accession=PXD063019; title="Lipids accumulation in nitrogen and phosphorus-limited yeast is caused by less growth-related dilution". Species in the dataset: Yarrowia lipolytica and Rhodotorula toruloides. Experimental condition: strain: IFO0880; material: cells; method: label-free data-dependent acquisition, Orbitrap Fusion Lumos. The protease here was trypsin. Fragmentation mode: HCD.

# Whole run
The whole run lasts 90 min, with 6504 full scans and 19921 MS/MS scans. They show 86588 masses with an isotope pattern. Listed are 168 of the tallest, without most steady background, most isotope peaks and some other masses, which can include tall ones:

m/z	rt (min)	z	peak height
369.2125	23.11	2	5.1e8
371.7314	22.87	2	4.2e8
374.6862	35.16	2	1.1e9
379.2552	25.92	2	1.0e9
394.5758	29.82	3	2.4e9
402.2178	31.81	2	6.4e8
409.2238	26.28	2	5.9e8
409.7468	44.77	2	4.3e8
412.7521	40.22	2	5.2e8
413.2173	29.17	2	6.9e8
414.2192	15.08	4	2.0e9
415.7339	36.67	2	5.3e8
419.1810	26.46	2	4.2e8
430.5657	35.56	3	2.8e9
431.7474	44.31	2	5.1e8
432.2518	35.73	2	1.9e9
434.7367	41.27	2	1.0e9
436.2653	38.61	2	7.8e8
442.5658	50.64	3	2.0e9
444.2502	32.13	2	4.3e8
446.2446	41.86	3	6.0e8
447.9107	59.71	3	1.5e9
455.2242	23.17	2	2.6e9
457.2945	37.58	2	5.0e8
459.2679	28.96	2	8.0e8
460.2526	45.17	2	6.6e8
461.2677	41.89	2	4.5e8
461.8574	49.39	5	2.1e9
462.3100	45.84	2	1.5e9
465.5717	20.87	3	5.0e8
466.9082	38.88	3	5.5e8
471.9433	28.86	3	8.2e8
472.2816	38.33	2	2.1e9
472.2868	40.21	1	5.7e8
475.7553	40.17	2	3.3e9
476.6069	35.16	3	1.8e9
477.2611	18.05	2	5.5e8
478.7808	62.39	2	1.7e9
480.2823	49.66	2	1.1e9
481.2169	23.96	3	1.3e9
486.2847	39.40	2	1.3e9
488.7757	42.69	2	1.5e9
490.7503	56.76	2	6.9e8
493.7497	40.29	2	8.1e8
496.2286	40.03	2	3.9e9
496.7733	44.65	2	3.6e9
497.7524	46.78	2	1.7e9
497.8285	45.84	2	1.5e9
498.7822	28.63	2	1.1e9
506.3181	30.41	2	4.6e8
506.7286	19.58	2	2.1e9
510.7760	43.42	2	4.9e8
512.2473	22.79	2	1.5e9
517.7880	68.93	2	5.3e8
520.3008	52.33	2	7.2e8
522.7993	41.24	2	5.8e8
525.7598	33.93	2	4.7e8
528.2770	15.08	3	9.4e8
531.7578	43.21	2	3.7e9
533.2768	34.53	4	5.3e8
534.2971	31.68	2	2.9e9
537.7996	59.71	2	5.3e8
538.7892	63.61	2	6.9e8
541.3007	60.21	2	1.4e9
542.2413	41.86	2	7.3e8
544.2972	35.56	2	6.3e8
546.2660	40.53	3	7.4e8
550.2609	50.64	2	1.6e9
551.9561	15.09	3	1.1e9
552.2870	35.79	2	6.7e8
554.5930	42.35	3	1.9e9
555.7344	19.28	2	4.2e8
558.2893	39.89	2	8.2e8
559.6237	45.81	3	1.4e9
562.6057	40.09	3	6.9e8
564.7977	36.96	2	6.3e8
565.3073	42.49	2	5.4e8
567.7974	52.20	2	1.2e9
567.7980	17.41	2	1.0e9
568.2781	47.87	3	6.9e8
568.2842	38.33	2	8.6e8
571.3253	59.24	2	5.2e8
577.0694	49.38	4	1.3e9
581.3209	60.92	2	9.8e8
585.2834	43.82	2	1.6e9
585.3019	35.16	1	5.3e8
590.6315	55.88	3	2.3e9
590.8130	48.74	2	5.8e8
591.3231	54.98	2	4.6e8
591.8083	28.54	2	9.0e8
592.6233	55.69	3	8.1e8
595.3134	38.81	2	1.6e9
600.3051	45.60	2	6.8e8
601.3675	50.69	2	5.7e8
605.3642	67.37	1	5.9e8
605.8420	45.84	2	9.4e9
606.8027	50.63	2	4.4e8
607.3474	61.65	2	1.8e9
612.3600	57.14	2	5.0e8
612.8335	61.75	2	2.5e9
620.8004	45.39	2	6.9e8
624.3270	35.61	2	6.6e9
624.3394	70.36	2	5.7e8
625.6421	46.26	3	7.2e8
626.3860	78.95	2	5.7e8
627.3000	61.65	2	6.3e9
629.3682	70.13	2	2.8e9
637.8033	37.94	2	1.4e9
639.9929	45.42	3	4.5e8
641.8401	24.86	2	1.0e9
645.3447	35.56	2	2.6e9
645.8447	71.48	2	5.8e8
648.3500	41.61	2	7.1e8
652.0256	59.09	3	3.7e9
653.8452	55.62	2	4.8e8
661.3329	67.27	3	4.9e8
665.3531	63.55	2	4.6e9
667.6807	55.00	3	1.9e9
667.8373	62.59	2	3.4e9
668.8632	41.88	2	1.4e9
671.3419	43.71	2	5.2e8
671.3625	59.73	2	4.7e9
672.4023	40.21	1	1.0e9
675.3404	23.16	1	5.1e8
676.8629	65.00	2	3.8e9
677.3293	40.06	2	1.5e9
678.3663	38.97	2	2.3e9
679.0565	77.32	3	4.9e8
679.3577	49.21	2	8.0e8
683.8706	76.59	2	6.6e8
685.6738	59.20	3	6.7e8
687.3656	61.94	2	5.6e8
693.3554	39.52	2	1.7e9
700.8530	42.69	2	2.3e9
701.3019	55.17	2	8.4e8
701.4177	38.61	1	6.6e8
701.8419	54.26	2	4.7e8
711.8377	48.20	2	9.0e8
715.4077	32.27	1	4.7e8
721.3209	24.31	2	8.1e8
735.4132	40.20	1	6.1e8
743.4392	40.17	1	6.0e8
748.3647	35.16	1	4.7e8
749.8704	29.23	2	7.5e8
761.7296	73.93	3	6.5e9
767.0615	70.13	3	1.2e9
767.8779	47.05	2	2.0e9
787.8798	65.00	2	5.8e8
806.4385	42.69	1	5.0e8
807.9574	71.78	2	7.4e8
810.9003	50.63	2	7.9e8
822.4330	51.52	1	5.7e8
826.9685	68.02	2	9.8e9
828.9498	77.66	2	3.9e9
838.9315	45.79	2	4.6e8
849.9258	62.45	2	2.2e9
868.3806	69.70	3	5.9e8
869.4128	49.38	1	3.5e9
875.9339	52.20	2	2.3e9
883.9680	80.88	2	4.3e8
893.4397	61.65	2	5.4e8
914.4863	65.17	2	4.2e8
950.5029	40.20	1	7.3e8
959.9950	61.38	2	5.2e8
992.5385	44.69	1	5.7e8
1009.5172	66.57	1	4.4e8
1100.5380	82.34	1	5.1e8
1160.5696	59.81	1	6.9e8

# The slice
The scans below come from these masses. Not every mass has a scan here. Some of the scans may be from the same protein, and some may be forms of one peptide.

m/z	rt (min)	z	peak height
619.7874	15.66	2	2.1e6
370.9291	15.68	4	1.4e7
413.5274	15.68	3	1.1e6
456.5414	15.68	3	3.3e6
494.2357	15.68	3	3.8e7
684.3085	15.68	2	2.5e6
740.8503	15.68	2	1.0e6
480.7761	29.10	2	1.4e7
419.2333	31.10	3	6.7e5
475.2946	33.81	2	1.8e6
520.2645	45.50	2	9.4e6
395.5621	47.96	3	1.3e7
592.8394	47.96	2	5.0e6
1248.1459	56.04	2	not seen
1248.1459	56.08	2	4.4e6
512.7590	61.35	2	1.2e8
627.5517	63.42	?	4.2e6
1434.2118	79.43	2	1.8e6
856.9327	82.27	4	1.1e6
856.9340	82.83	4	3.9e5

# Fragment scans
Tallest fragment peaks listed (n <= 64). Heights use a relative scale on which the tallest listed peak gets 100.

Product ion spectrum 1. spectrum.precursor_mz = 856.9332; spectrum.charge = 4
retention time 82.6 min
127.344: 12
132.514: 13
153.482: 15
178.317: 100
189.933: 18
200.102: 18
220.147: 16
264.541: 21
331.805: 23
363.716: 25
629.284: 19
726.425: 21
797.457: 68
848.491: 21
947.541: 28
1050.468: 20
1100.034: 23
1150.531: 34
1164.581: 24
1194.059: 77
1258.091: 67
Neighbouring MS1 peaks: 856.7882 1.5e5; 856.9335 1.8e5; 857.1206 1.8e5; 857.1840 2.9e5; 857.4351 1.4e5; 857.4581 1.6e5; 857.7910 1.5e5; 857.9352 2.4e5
ID: RVVSAVGGAIQSTVSDLRPEHLGTC[Nethylmaleimide]DVFEEK
P(correct): 60%
Peak identities:
127.344: 12 <n/a>
132.514: 13 <n/a>
153.482: 15 <n/a>
178.317: 100 <n/a>
189.933: 18 <n/a>
200.102: 18 <n/a>
220.147: 16 <n/a>
264.541: 21 <n/a>
331.805: 23 <n/a>
363.716: 25 <b8++>
629.284: 19 <n/a>
726.425: 21 <b8>
797.457: 68 <b9>
848.491: 21 <n/a>
947.541: 28 <b19++>
1050.468: 20 <n/a>
1100.034: 23 <y18++>
1150.531: 34 <y19++>
1164.581: 24 <n/a>
1194.059: 77 <y20++>
1258.091: 67 <y21++>

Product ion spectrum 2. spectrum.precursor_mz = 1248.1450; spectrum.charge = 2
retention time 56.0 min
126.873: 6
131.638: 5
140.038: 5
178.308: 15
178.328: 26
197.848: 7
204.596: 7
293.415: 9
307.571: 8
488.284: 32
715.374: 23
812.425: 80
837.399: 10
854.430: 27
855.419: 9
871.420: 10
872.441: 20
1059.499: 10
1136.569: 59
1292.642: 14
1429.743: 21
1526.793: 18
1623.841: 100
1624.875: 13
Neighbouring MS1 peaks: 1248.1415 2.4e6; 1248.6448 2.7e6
ID: TNLTAAATGAPPPPVPPAPAANAN[Deamidated]GGAK
P(correct): 40%
Next best: TNLTAAATGAPPPPVPPAPAAN[Deamidated]ANGGAK (confidence 10%)
Localization is not certain.
Peak identities under the best match:
126.873: 6 <n/a>
131.638: 5 <n/a>
140.038: 5 <n/a>
178.308: 15 <n/a>
178.328: 26 <n/a>
197.848: 7 <n/a>
204.596: 7 <n/a>
293.415: 9 <n/a>
307.571: 8 <n/a>
488.284: 32 <int. PPPPV>
715.374: 23 <y16++>
812.425: 80 <y18++>
837.399: 10 <n/a>
854.430: 27 <b10-H2O>
855.419: 9 <b10-NH3>
871.420: 10 <y10>
872.441: 20 <b10>
1059.499: 10 <n/a>
1136.569: 59 <y13>
1292.642: 14 <n/a>
1429.743: 21 <y16>
1526.793: 18 <y17>
1623.841: 100 <y18>
1624.875: 13 <b18>

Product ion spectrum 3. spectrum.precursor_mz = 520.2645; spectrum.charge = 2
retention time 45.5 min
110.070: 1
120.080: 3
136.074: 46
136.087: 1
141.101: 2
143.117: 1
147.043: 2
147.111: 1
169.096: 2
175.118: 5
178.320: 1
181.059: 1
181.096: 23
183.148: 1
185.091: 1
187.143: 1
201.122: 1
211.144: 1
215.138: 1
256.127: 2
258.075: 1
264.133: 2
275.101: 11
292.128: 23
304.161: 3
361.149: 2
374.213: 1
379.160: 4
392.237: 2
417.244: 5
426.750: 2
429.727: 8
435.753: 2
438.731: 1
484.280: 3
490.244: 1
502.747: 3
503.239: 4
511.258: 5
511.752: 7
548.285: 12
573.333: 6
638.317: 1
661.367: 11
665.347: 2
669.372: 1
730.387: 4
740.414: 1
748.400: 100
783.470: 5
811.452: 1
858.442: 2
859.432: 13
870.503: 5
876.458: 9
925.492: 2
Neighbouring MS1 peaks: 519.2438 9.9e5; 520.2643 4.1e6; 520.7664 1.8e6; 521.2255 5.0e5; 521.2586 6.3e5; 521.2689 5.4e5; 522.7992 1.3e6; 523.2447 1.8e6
ID: YQSLMLER
P(correct): 99%
Peak identities:
110.070: 1 <n/a>
120.080: 3 <n/a>
136.074: 46 <immonium Y>
136.087: 1 <n/a>
141.101: 2 <n/a>
143.117: 1 <n/a>
147.043: 2 <n/a>
147.111: 1 <n/a>
169.096: 2 <n/a>
175.118: 5 <y1>
178.320: 1 <n/a>
181.059: 1 <n/a>
181.096: 23 <n/a>
183.148: 1 <n/a>
185.091: 1 <n/a>
187.143: 1 <n/a>
201.122: 1 <int. SL>
211.144: 1 <n/a>
215.138: 1 <n/a>
256.127: 2 <n/a>
258.075: 1 <n/a>
264.133: 2 <a2>
275.101: 11 <b2-NH3>
292.128: 23 <b2>
304.161: 3 <y2>
361.149: 2 <b3-H2O>
374.213: 1 <n/a>
379.160: 4 <b3>
392.237: 2 <n/a>
417.244: 5 <y3>
426.750: 2 <n/a>
429.727: 8 <y7-H2O++>
435.753: 2 <n/a>
438.731: 1 <y7++>
484.280: 3 <n/a>
490.244: 1 <n/a>
502.747: 3 <n/a>
503.239: 4 <n/a>
511.258: 5 <precursor-H2O++>
511.752: 7 <precursor-NH3++>
548.285: 12 <y4>
573.333: 6 <n/a>
638.317: 1 <n/a>
661.367: 11 <y5>
665.347: 2 <n/a>
669.372: 1 <n/a>
730.387: 4 <y6-H2O>
740.414: 1 <n/a>
748.400: 100 <y6>
783.470: 5 <n/a>
811.452: 1 <n/a>
858.442: 2 <y7-H2O>
859.432: 13 <y7-NH3>
870.503: 5 <n/a>
876.458: 9 <y7>
925.492: 2 <n/a>

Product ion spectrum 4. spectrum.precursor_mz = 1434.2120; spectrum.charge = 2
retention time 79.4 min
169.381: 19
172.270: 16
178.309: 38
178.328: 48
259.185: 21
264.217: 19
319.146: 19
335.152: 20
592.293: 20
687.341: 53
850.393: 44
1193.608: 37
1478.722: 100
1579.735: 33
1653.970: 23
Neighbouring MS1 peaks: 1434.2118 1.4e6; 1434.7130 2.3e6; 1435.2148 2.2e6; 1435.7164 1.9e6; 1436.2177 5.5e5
ID: SGSVFSPAVQGSLATPSTPFVYPSQAER
P(correct): 60%
Peak identities:
169.381: 19 <n/a>
172.270: 16 <n/a>
178.309: 38 <n/a>
178.328: 48 <n/a>
259.185: 21 <n/a>
264.217: 19 <n/a>
319.146: 19 <n/a>
335.152: 20 <n/a>
592.293: 20 <n/a>
687.341: 53 <y6>
850.393: 44 <y7>
1193.608: 37 <y10>
1478.722: 100 <y13>
1579.735: 33 <n/a>
1653.970: 23 <n/a>

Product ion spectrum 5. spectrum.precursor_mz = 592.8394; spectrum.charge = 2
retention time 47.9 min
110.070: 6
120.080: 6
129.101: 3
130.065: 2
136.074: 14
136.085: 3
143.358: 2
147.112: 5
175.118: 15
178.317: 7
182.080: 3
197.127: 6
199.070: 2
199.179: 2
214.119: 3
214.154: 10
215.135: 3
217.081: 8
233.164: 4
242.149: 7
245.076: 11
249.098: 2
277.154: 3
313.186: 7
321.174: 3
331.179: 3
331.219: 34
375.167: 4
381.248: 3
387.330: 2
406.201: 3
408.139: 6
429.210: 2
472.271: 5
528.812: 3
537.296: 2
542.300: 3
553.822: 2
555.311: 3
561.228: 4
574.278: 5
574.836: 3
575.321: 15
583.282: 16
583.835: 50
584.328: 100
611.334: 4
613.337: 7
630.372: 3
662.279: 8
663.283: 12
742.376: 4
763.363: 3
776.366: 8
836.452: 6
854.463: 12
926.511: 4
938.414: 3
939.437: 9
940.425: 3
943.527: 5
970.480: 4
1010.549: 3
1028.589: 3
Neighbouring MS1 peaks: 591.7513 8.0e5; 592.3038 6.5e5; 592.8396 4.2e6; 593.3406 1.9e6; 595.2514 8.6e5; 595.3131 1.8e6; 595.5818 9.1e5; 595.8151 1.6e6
ID: QLALEALDRR
P(correct): 95%
Peak identities:
110.070: 6 <n/a>
120.080: 6 <n/a>
129.101: 3 <n/a>
130.065: 2 <n/a>
136.074: 14 <n/a>
136.085: 3 <n/a>
143.358: 2 <n/a>
147.112: 5 <n/a>
175.118: 15 <y1>
178.317: 7 <n/a>
182.080: 3 <n/a>
197.127: 6 <n/a>
199.070: 2 <n/a>
199.179: 2 <n/a>
214.119: 3 <n/a>
214.154: 10 <a2>
215.135: 3 <n/a>
217.081: 8 <n/a>
233.164: 4 <n/a>
242.149: 7 <b2>
245.076: 11 <n/a>
249.098: 2 <n/a>
277.154: 3 <n/a>
313.186: 7 <b3>
321.174: 3 <n/a>
331.179: 3 <n/a>
331.219: 34 <y2>
375.167: 4 <n/a>
381.248: 3 <n/a>
387.330: 2 <n/a>
406.201: 3 <n/a>
408.139: 6 <n/a>
429.210: 2 <n/a>
472.271: 5 <y8++>
528.812: 3 <y9++>
537.296: 2 <b5-H2O>
542.300: 3 <y4-NH3>
553.822: 2 <n/a>
555.311: 3 <b5>
561.228: 4 <n/a>
574.278: 5 <n/a>
574.836: 3 <n/a>
575.321: 15 <n/a>
583.282: 16 <n/a>
583.835: 50 <precursor-H2O++>
584.328: 100 <precursor-NH3++>
611.334: 4 <n/a>
613.337: 7 <y5-NH3>
630.372: 3 <y5>
662.279: 8 <n/a>
663.283: 12 <n/a>
742.376: 4 <y6-NH3>
763.363: 3 <n/a>
776.366: 8 <n/a>
836.452: 6 <b8-H2O>
854.463: 12 <b8>
926.511: 4 <y8-NH3>
938.414: 3 <n/a>
939.437: 9 <n/a>
940.425: 3 <n/a>
943.527: 5 <y8>
970.480: 4 <n/a>
1010.549: 3 <b9>
1028.589: 3 <n/a>

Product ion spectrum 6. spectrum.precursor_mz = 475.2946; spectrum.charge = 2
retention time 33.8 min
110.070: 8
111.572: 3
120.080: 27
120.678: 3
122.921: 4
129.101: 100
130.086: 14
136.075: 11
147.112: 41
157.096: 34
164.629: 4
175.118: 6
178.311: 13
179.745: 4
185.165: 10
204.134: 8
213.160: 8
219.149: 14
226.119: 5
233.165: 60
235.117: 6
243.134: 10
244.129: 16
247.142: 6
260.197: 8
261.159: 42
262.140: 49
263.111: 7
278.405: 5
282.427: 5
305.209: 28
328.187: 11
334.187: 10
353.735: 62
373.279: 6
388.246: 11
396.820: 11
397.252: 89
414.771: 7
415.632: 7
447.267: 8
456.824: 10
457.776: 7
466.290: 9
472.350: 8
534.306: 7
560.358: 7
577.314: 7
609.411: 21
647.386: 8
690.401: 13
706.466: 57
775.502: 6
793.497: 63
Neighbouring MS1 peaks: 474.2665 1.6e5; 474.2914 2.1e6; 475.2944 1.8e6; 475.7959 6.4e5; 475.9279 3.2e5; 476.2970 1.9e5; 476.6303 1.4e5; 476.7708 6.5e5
ID: GVSPHVIIK
P(correct): 99%
Peak identities:
110.070: 8 <immonium H>
111.572: 3 <n/a>
120.080: 27 <n/a>
120.678: 3 <n/a>
122.921: 4 <n/a>
129.101: 100 <a2>
130.086: 14 <y1-NH3>
136.075: 11 <n/a>
147.112: 41 <y1>
157.096: 34 <b2>
164.629: 4 <n/a>
175.118: 6 <n/a>
178.311: 13 <n/a>
179.745: 4 <n/a>
185.165: 10 <int. VI-CO>
204.134: 8 <n/a>
213.160: 8 <int. VI>
219.149: 14 <n/a>
226.119: 5 <b3-H2O>
233.165: 60 <n/a>
235.117: 6 <int. PH>
243.134: 10 <n/a>
244.129: 16 <b3>
247.142: 6 <n/a>
260.197: 8 <y2>
261.159: 42 <n/a>
262.140: 49 <n/a>
263.111: 7 <n/a>
278.405: 5 <n/a>
282.427: 5 <n/a>
305.209: 28 <y5++>
328.187: 11 <n/a>
334.187: 10 <int. PHV>
353.735: 62 <y6++>
373.279: 6 <y3>
388.246: 11 <y7-H2O++>
396.820: 11 <n/a>
397.252: 89 <y7++>
414.771: 7 <n/a>
415.632: 7 <n/a>
447.267: 8 <n/a>
456.824: 10 <n/a>
457.776: 7 <n/a>
466.290: 9 <precursor-H2O++>
472.350: 8 <y4>
534.306: 7 <n/a>
560.358: 7 <int. PHVII>
577.314: 7 <b6>
609.411: 21 <y5>
647.386: 8 <n/a>
690.401: 13 <b7>
706.466: 57 <y6>
775.502: 6 <n/a>
793.497: 63 <y7>

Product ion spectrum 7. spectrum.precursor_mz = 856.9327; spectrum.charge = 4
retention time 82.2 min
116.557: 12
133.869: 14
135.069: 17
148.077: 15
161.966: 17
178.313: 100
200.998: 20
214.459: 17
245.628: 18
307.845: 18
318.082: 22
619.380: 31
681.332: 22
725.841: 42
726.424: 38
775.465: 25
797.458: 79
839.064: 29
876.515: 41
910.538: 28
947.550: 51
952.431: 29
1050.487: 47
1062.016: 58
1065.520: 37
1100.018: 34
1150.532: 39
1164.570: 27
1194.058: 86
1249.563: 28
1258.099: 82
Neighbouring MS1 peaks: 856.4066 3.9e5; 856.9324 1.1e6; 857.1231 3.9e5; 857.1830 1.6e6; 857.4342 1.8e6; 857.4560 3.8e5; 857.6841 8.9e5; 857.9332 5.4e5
ID: RVVSAVGGAIQSTVSDLRPEHLGTC[Nethylmaleimide]DVFEEK
P(correct): 60%
Peak identities:
116.557: 12 <n/a>
133.869: 14 <n/a>
135.069: 17 <n/a>
148.077: 15 <n/a>
161.966: 17 <n/a>
178.313: 100 <n/a>
200.998: 20 <n/a>
214.459: 17 <n/a>
245.628: 18 <n/a>
307.845: 18 <n/a>
318.082: 22 <n/a>
619.380: 31 <n/a>
681.332: 22 <n/a>
725.841: 42 <n/a>
726.424: 38 <b8>
775.465: 25 <n/a>
797.458: 79 <b9>
839.064: 29 <y21+++>
876.515: 41 <n/a>
910.538: 28 <b10>
947.550: 51 <n/a>
952.431: 29 <n/a>
1050.487: 47 <y17++>
1062.016: 58 <n/a>
1065.520: 37 <n/a>
1100.018: 34 <y18++>
1150.532: 39 <y19++>
1164.570: 27 <n/a>
1194.058: 86 <y20++>
1249.563: 28 <y21-NH3++>
1258.099: 82 <y21++>

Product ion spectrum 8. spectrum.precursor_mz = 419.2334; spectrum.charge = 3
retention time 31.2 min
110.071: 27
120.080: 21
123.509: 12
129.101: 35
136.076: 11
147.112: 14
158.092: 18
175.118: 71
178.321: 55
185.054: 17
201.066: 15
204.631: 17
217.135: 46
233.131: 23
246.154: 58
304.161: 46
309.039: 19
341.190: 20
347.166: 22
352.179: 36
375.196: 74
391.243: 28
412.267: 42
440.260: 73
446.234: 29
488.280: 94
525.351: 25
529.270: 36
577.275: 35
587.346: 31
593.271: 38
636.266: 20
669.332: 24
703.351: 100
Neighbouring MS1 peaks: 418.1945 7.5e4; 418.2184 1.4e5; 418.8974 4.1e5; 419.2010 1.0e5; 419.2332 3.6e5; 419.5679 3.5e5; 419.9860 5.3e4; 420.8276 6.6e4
ID: not identified

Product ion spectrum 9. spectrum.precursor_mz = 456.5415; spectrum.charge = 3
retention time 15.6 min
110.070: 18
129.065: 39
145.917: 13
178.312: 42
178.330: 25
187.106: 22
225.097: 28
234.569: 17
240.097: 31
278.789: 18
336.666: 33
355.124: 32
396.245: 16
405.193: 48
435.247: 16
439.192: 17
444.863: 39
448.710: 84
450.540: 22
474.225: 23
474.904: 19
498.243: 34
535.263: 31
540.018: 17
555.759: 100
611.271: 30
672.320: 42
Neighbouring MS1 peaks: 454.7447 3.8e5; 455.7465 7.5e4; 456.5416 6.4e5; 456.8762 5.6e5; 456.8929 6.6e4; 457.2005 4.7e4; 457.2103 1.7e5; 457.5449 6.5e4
ID: EQDVSHHQTMR
P(correct): 99%
Peak identities:
110.070: 18 <immonium H>
129.065: 39 <n/a>
145.917: 13 <n/a>
178.312: 42 <n/a>
178.330: 25 <n/a>
187.106: 22 <int. VS>
225.097: 28 <int. SH>
234.569: 17 <n/a>
240.097: 31 <b2-H2O>
278.789: 18 <n/a>
336.666: 33 <y5++>
355.124: 32 <b3-H2O>
396.245: 16 <n/a>
405.193: 48 <y6++>
435.247: 16 <n/a>
439.192: 17 <int. DVSH>
444.863: 39 <n/a>
448.710: 84 <y7++>
450.540: 22 <precursor-H2O+++>
474.225: 23 <n/a>
474.904: 19 <n/a>
498.243: 34 <y8++>
535.263: 31 <y4>
540.018: 17 <n/a>
555.759: 100 <y9++>
611.271: 30 <y10-NH3++>
672.320: 42 <y5>

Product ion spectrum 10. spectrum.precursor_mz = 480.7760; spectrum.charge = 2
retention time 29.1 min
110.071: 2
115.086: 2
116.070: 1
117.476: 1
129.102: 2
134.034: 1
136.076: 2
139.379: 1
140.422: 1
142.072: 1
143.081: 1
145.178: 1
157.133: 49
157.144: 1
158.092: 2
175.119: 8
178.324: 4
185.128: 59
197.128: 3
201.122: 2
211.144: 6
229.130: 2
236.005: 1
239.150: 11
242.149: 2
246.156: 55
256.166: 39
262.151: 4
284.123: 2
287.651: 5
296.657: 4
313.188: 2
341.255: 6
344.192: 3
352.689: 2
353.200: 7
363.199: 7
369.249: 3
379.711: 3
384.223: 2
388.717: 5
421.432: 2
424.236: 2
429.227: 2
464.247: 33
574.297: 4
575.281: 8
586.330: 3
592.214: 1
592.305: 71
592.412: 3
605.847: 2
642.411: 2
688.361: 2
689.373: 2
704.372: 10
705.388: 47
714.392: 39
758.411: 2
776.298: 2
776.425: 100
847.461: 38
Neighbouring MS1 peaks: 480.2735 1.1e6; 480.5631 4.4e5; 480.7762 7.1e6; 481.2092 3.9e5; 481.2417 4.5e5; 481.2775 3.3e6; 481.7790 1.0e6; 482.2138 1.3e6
ID: LAALQTTSR
P(correct): 99%
Peak identities:
110.071: 2 <n/a>
115.086: 2 <int. AA-CO>
116.070: 1 <n/a>
117.476: 1 <n/a>
129.102: 2 <n/a>
134.034: 1 <n/a>
136.076: 2 <n/a>
139.379: 1 <n/a>
140.422: 1 <n/a>
142.072: 1 <n/a>
143.081: 1 <int. AA>
145.178: 1 <n/a>
157.133: 49 <a2>
157.144: 1 <n/a>
158.092: 2 <y1-NH3>
175.119: 8 <y1>
178.324: 4 <n/a>
185.128: 59 <b2>
197.128: 3 <n/a>
201.122: 2 <n/a>
211.144: 6 <n/a>
229.130: 2 <n/a>
236.005: 1 <n/a>
239.150: 11 <n/a>
242.149: 2 <int. LQ>
246.156: 55 <n/a>
256.166: 39 <b3>
262.151: 4 <y2>
284.123: 2 <n/a>
287.651: 5 <y5-H2O++>
296.657: 4 <y5++>
313.188: 2 <int. ALQ>
341.255: 6 <a4>
344.192: 3 <y6-H2O++>
352.689: 2 <n/a>
353.200: 7 <y6++>
363.199: 7 <y3>
369.249: 3 <b4>
379.711: 3 <y7-H2O++>
384.223: 2 <int. AALQ>
388.717: 5 <y7++>
421.432: 2 <n/a>
424.236: 2 <y8++>
429.227: 2 <n/a>
464.247: 33 <y4>
574.297: 4 <y5-H2O>
575.281: 8 <y5-NH3>
586.330: 3 <n/a>
592.214: 1 <n/a>
592.305: 71 <y5>
592.412: 3 <n/a>
605.847: 2 <n/a>
642.411: 2 <n/a>
688.361: 2 <y6-NH3>
689.373: 2 <n/a>
704.372: 10 <n/a>
705.388: 47 <y6>
714.392: 39 <n/a>
758.411: 2 <y7-H2O>
776.298: 2 <n/a>
776.425: 100 <y7>
847.461: 38 <y8>

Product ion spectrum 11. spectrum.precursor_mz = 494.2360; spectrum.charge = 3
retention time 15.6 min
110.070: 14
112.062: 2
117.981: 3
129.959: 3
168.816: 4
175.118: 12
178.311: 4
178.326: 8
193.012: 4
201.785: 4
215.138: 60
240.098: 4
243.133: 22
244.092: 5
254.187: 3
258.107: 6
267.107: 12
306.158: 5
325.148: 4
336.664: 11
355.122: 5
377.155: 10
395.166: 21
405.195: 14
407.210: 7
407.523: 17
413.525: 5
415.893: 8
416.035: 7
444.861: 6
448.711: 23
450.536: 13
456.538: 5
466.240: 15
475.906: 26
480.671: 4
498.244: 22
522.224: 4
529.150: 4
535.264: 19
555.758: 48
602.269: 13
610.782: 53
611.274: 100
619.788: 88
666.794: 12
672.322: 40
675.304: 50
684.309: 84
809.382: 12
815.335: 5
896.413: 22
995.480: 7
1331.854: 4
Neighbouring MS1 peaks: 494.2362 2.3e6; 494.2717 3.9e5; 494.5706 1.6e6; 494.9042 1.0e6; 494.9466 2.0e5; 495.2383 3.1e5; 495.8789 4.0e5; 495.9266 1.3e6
Against scan 9, this peptide measures about 113.08 Da heavier. The two peak together, so the shorter may have broken off the longer in the ion source. Shared peaks include that scan's y4, y5++, y7++, y8++ and y9++.
ID: LEQDVSHHQTMR
P(correct): 99%
Peak identities:
110.070: 14 <immonium H>
112.062: 2 <n/a>
117.981: 3 <n/a>
129.959: 3 <n/a>
168.816: 4 <n/a>
175.118: 12 <y1>
178.311: 4 <n/a>
178.326: 8 <n/a>
193.012: 4 <n/a>
201.785: 4 <n/a>
215.138: 60 <a2>
240.098: 4 <int. EQ-H2O>
243.133: 22 <b2>
244.092: 5 <int. QD>
254.187: 3 <n/a>
258.107: 6 <int. EQ>
267.107: 12 <n/a>
306.158: 5 <y2>
325.148: 4 <n/a>
336.664: 11 <y5++>
355.122: 5 <n/a>
377.155: 10 <n/a>
395.166: 21 <n/a>
405.195: 14 <b7++>
407.210: 7 <y3>
407.523: 17 <n/a>
413.525: 5 <y10+++>
415.893: 8 <n/a>
416.035: 7 <n/a>
444.861: 6 <n/a>
448.711: 23 <y7++>
450.536: 13 <n/a>
456.538: 5 <y11+++>
466.240: 15 <n/a>
475.906: 26 <n/a>
480.671: 4 <n/a>
498.244: 22 <y8++>
522.224: 4 <n/a>
529.150: 4 <n/a>
535.264: 19 <y4>
555.758: 48 <y9++>
602.269: 13 <n/a>
610.782: 53 <y10-H2O++>
611.274: 100 <y10-NH3++>
619.788: 88 <y10++>
666.794: 12 <n/a>
672.322: 40 <b6>
675.304: 50 <y11-H2O++>
684.309: 84 <y11++>
809.382: 12 <b7>
815.335: 5 <n/a>
896.413: 22 <y7>
995.480: 7 <y8>
1331.854: 4 <n/a>

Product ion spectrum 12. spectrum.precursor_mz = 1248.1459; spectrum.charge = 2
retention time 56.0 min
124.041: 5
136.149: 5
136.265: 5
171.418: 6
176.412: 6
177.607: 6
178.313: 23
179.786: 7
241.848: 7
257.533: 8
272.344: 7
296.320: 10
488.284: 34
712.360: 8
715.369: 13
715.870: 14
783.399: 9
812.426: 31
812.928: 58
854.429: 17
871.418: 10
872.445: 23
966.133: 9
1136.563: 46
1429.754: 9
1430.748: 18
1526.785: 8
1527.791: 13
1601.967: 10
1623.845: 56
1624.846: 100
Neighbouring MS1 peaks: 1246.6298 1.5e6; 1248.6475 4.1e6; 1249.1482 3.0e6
ID: TNLTAAATGAPPPPVPPAPAANAN[Deamidated]GGAK
P(correct): 40%
Next best: TNLTAAATGAPPPPVPPAPAAN[Deamidated]ANGGAK (confidence 15%)
Localization is not certain.
Peak identities under the best match:
124.041: 5 <n/a>
136.149: 5 <n/a>
136.265: 5 <n/a>
171.418: 6 <n/a>
176.412: 6 <n/a>
177.607: 6 <n/a>
178.313: 23 <n/a>
179.786: 7 <n/a>
241.848: 7 <n/a>
257.533: 8 <n/a>
272.344: 7 <n/a>
296.320: 10 <n/a>
488.284: 34 <int. PPPPV>
712.360: 8 <n/a>
715.369: 13 <y16++>
715.870: 14 <y16++ M+1>
783.399: 9 <b9-H2O>
812.426: 31 <y18++>
812.928: 58 <y18++ M+1>
854.429: 17 <b10-H2O>
871.418: 10 <y10>
872.445: 23 <b10>
966.133: 9 <n/a>
1136.563: 46 <y13>
1429.754: 9 <y16>
1430.748: 18 <n/a>
1526.785: 8 <y17>
1527.791: 13 <y17 M+1>
1601.967: 10 <n/a>
1623.845: 56 <y18>
1624.846: 100 <b18>

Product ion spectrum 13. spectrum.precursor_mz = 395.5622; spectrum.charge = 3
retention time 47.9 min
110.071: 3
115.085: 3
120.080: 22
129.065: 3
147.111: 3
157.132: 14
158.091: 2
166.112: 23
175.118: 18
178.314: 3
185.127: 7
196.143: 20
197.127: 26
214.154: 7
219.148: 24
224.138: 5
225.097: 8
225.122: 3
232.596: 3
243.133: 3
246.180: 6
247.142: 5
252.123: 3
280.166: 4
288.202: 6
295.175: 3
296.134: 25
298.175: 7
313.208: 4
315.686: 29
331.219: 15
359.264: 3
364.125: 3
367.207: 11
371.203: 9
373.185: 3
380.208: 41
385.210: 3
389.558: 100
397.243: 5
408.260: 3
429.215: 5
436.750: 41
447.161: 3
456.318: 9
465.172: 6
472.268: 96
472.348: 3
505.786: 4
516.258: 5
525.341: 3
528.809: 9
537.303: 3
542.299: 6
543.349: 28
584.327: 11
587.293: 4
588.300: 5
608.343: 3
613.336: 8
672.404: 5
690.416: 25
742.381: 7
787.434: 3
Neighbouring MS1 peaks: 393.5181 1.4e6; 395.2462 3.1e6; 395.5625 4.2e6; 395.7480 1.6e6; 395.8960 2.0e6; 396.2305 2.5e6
The same neutral mass as scan 5, at another charge and at about the same time. Recurring here: scan 5's y1, y2, y8++ and y9++.
ID: QLALEALDRR
P(correct): 99%
Peak identities:
110.071: 3 <n/a>
115.085: 3 <n/a>
120.080: 22 <n/a>
129.065: 3 <n/a>
147.111: 3 <n/a>
157.132: 14 <int. LA-CO>
158.091: 2 <y1-NH3>
166.112: 23 <y2++>
175.118: 18 <y1>
178.314: 3 <n/a>
185.127: 7 <int. LA>
196.143: 20 <n/a>
197.127: 26 <n/a>
214.154: 7 <a2>
219.148: 24 <n/a>
224.138: 5 <b2-H2O>
225.097: 8 <n/a>
225.122: 3 <b2-NH3>
232.596: 3 <n/a>
243.133: 3 <int. LE>
246.180: 6 <n/a>
247.142: 5 <n/a>
252.123: 3 <n/a>
280.166: 4 <y4++>
288.202: 6 <n/a>
295.175: 3 <b3-H2O>
296.134: 25 <n/a>
298.175: 7 <n/a>
313.208: 4 <y2-H2O>
315.686: 29 <y5++>
331.219: 15 <y2>
359.264: 3 <n/a>
364.125: 3 <n/a>
367.207: 11 <n/a>
371.203: 9 <y6-H2O++>
373.185: 3 <n/a>
380.208: 41 <y6++>
385.210: 3 <n/a>
389.558: 100 <precursor-H2O+++>
397.243: 5 <n/a>
408.260: 3 <b4-H2O>
429.215: 5 <y3-NH3>
436.750: 41 <y7++>
447.161: 3 <n/a>
456.318: 9 <n/a>
465.172: 6 <n/a>
472.268: 96 <y8++>
472.348: 3 <n/a>
505.786: 4 <b9++>
516.258: 5 <n/a>
525.341: 3 <n/a>
528.809: 9 <y9++>
537.303: 3 <b5-H2O>
542.299: 6 <y4-NH3>
543.349: 28 <n/a>
584.327: 11 <n/a>
587.293: 4 <n/a>
588.300: 5 <n/a>
608.343: 3 <b6-H2O>
613.336: 8 <y5-NH3>
672.404: 5 <n/a>
690.416: 25 <n/a>
742.381: 7 <y6-NH3>
787.434: 3 <n/a>

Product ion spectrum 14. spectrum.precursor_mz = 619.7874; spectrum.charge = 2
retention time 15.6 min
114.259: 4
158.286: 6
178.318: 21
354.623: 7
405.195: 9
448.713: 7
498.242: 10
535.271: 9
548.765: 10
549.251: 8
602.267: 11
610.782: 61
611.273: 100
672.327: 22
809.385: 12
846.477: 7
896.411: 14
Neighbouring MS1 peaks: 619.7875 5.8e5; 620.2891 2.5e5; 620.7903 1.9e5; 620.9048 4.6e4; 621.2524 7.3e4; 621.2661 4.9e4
Compared with scan 9, the neutral mass is about 129.04 Da lighter. The two peak together, so the shorter may have broken off the longer in the ion source. Shared peaks include scan 9's y4, y5, y6++, y7++ and y8++.
ID: QDVSHHQTMR
P(correct): 99%
Peak identities:
114.259: 4 <n/a>
158.286: 6 <n/a>
178.318: 21 <n/a>
354.623: 7 <n/a>
405.195: 9 <y6++>
448.713: 7 <y7++>
498.242: 10 <y8++>
535.271: 9 <y4>
548.765: 10 <n/a>
549.251: 8 <b5-H2O>
602.267: 11 <n/a>
610.782: 61 <precursor-H2O++>
611.273: 100 <precursor-NH3++>
672.327: 22 <y5>
809.385: 12 <y6>
846.477: 7 <n/a>
896.411: 14 <y7>

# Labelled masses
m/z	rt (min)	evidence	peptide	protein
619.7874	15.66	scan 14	QDVSHHQTMR	Cell polarity protein, Tea1 (A0A0K3CDX1)
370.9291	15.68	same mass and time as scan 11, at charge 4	LEQDVSHHQTMR	Cell polarity protein, Tea1 (A0A0K3CDX1)
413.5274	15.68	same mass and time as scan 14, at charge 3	QDVSHHQTMR	Cell polarity protein, Tea1 (A0A0K3CDX1)
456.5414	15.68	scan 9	EQDVSHHQTMR	Cell polarity protein, Tea1 (A0A0K3CDX1)
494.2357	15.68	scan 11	LEQDVSHHQTMR	Cell polarity protein, Tea1 (A0A0K3CDX1)
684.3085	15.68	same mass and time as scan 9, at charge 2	EQDVSHHQTMR	Cell polarity protein, Tea1 (A0A0K3CDX1)
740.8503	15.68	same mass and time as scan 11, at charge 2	LEQDVSHHQTMR	Cell polarity protein, Tea1 (A0A0K3CDX1)
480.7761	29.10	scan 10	LAALQTTSR	Cell polarity protein, Tea1 (A0A0K3CDX1)
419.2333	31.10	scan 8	no label	-
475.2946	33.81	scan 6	GVSPHVIIK	T-complex protein 1 subunit eta (A0A0K3CAL2)
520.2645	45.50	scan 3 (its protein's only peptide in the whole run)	YQSLMLER	Proteophosphoglycan 5 (A0A0K3CNU8) (rests on one peptide)
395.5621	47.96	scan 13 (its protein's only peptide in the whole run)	QLALEALDRR	BY PROTMAP: gi|472584583|gb|EMS22169.1| integral membrane DUF1751 family protein [Rhodosporidium toruloides NP11] gi|647399311|emb|CDR43895.1| RHTO0S08e07624g1_1 [Rhodosporidium toruloides] (A0A0K3CE05) (rests on one peptide)
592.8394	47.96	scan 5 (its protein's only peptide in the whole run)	QLALEALDRR	BY PROTMAP: gi|472584583|gb|EMS22169.1| integral membrane DUF1751 family protein [Rhodosporidium toruloides NP11] gi|647399311|emb|CDR43895.1| RHTO0S08e07624g1_1 [Rhodosporidium toruloides] (A0A0K3CE05) (rests on one peptide)
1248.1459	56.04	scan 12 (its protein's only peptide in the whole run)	TNLTAAATGAPPPPVPPAPAANAN[Deamidated]GGAK (only a guess)	Regulator of Vps4 activity in the MVB pathway-domain containing protein (A0A0K3C885), if the peptide is right (rests on one peptide)
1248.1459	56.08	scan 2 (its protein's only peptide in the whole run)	TNLTAAATGAPPPPVPPAPAANAN[Deamidated]GGAK (only a guess)	Regulator of Vps4 activity in the MVB pathway-domain containing protein (A0A0K3C885), if the peptide is right (rests on one peptide)
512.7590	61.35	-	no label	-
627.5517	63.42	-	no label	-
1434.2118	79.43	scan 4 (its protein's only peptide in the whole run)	SGSVFSPAVQGSLATPSTPFVYPSQAER (uncertain)	ER-Golgi trafficking TRAPP I complex 85 kDa subunit-domain containing protein (A0A2T0AG07), if the peptide is right (rests on one peptide)
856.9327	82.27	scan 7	RVVSAVGGAIQSTVSDLRPEHLGTC[Nethylmaleimide]DVFEEK (uncertain)	T-complex protein 1 subunit eta (A0A0K3CAL2), if the peptide is right
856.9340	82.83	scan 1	RVVSAVGGAIQSTVSDLRPEHLGTC[Nethylmaleimide]DVFEEK (uncertain)	T-complex protein 1 subunit eta (A0A0K3CAL2), if the peptide is right

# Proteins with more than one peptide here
- Scans 9, 10, 11 and 14: 4 peptides of Cell polarity protein, Tea1 (FGENESH: predicted gene_5.529, A0A0K3CDX1). These scans cover residues 880-891 and 940-948 of its 1533 residues.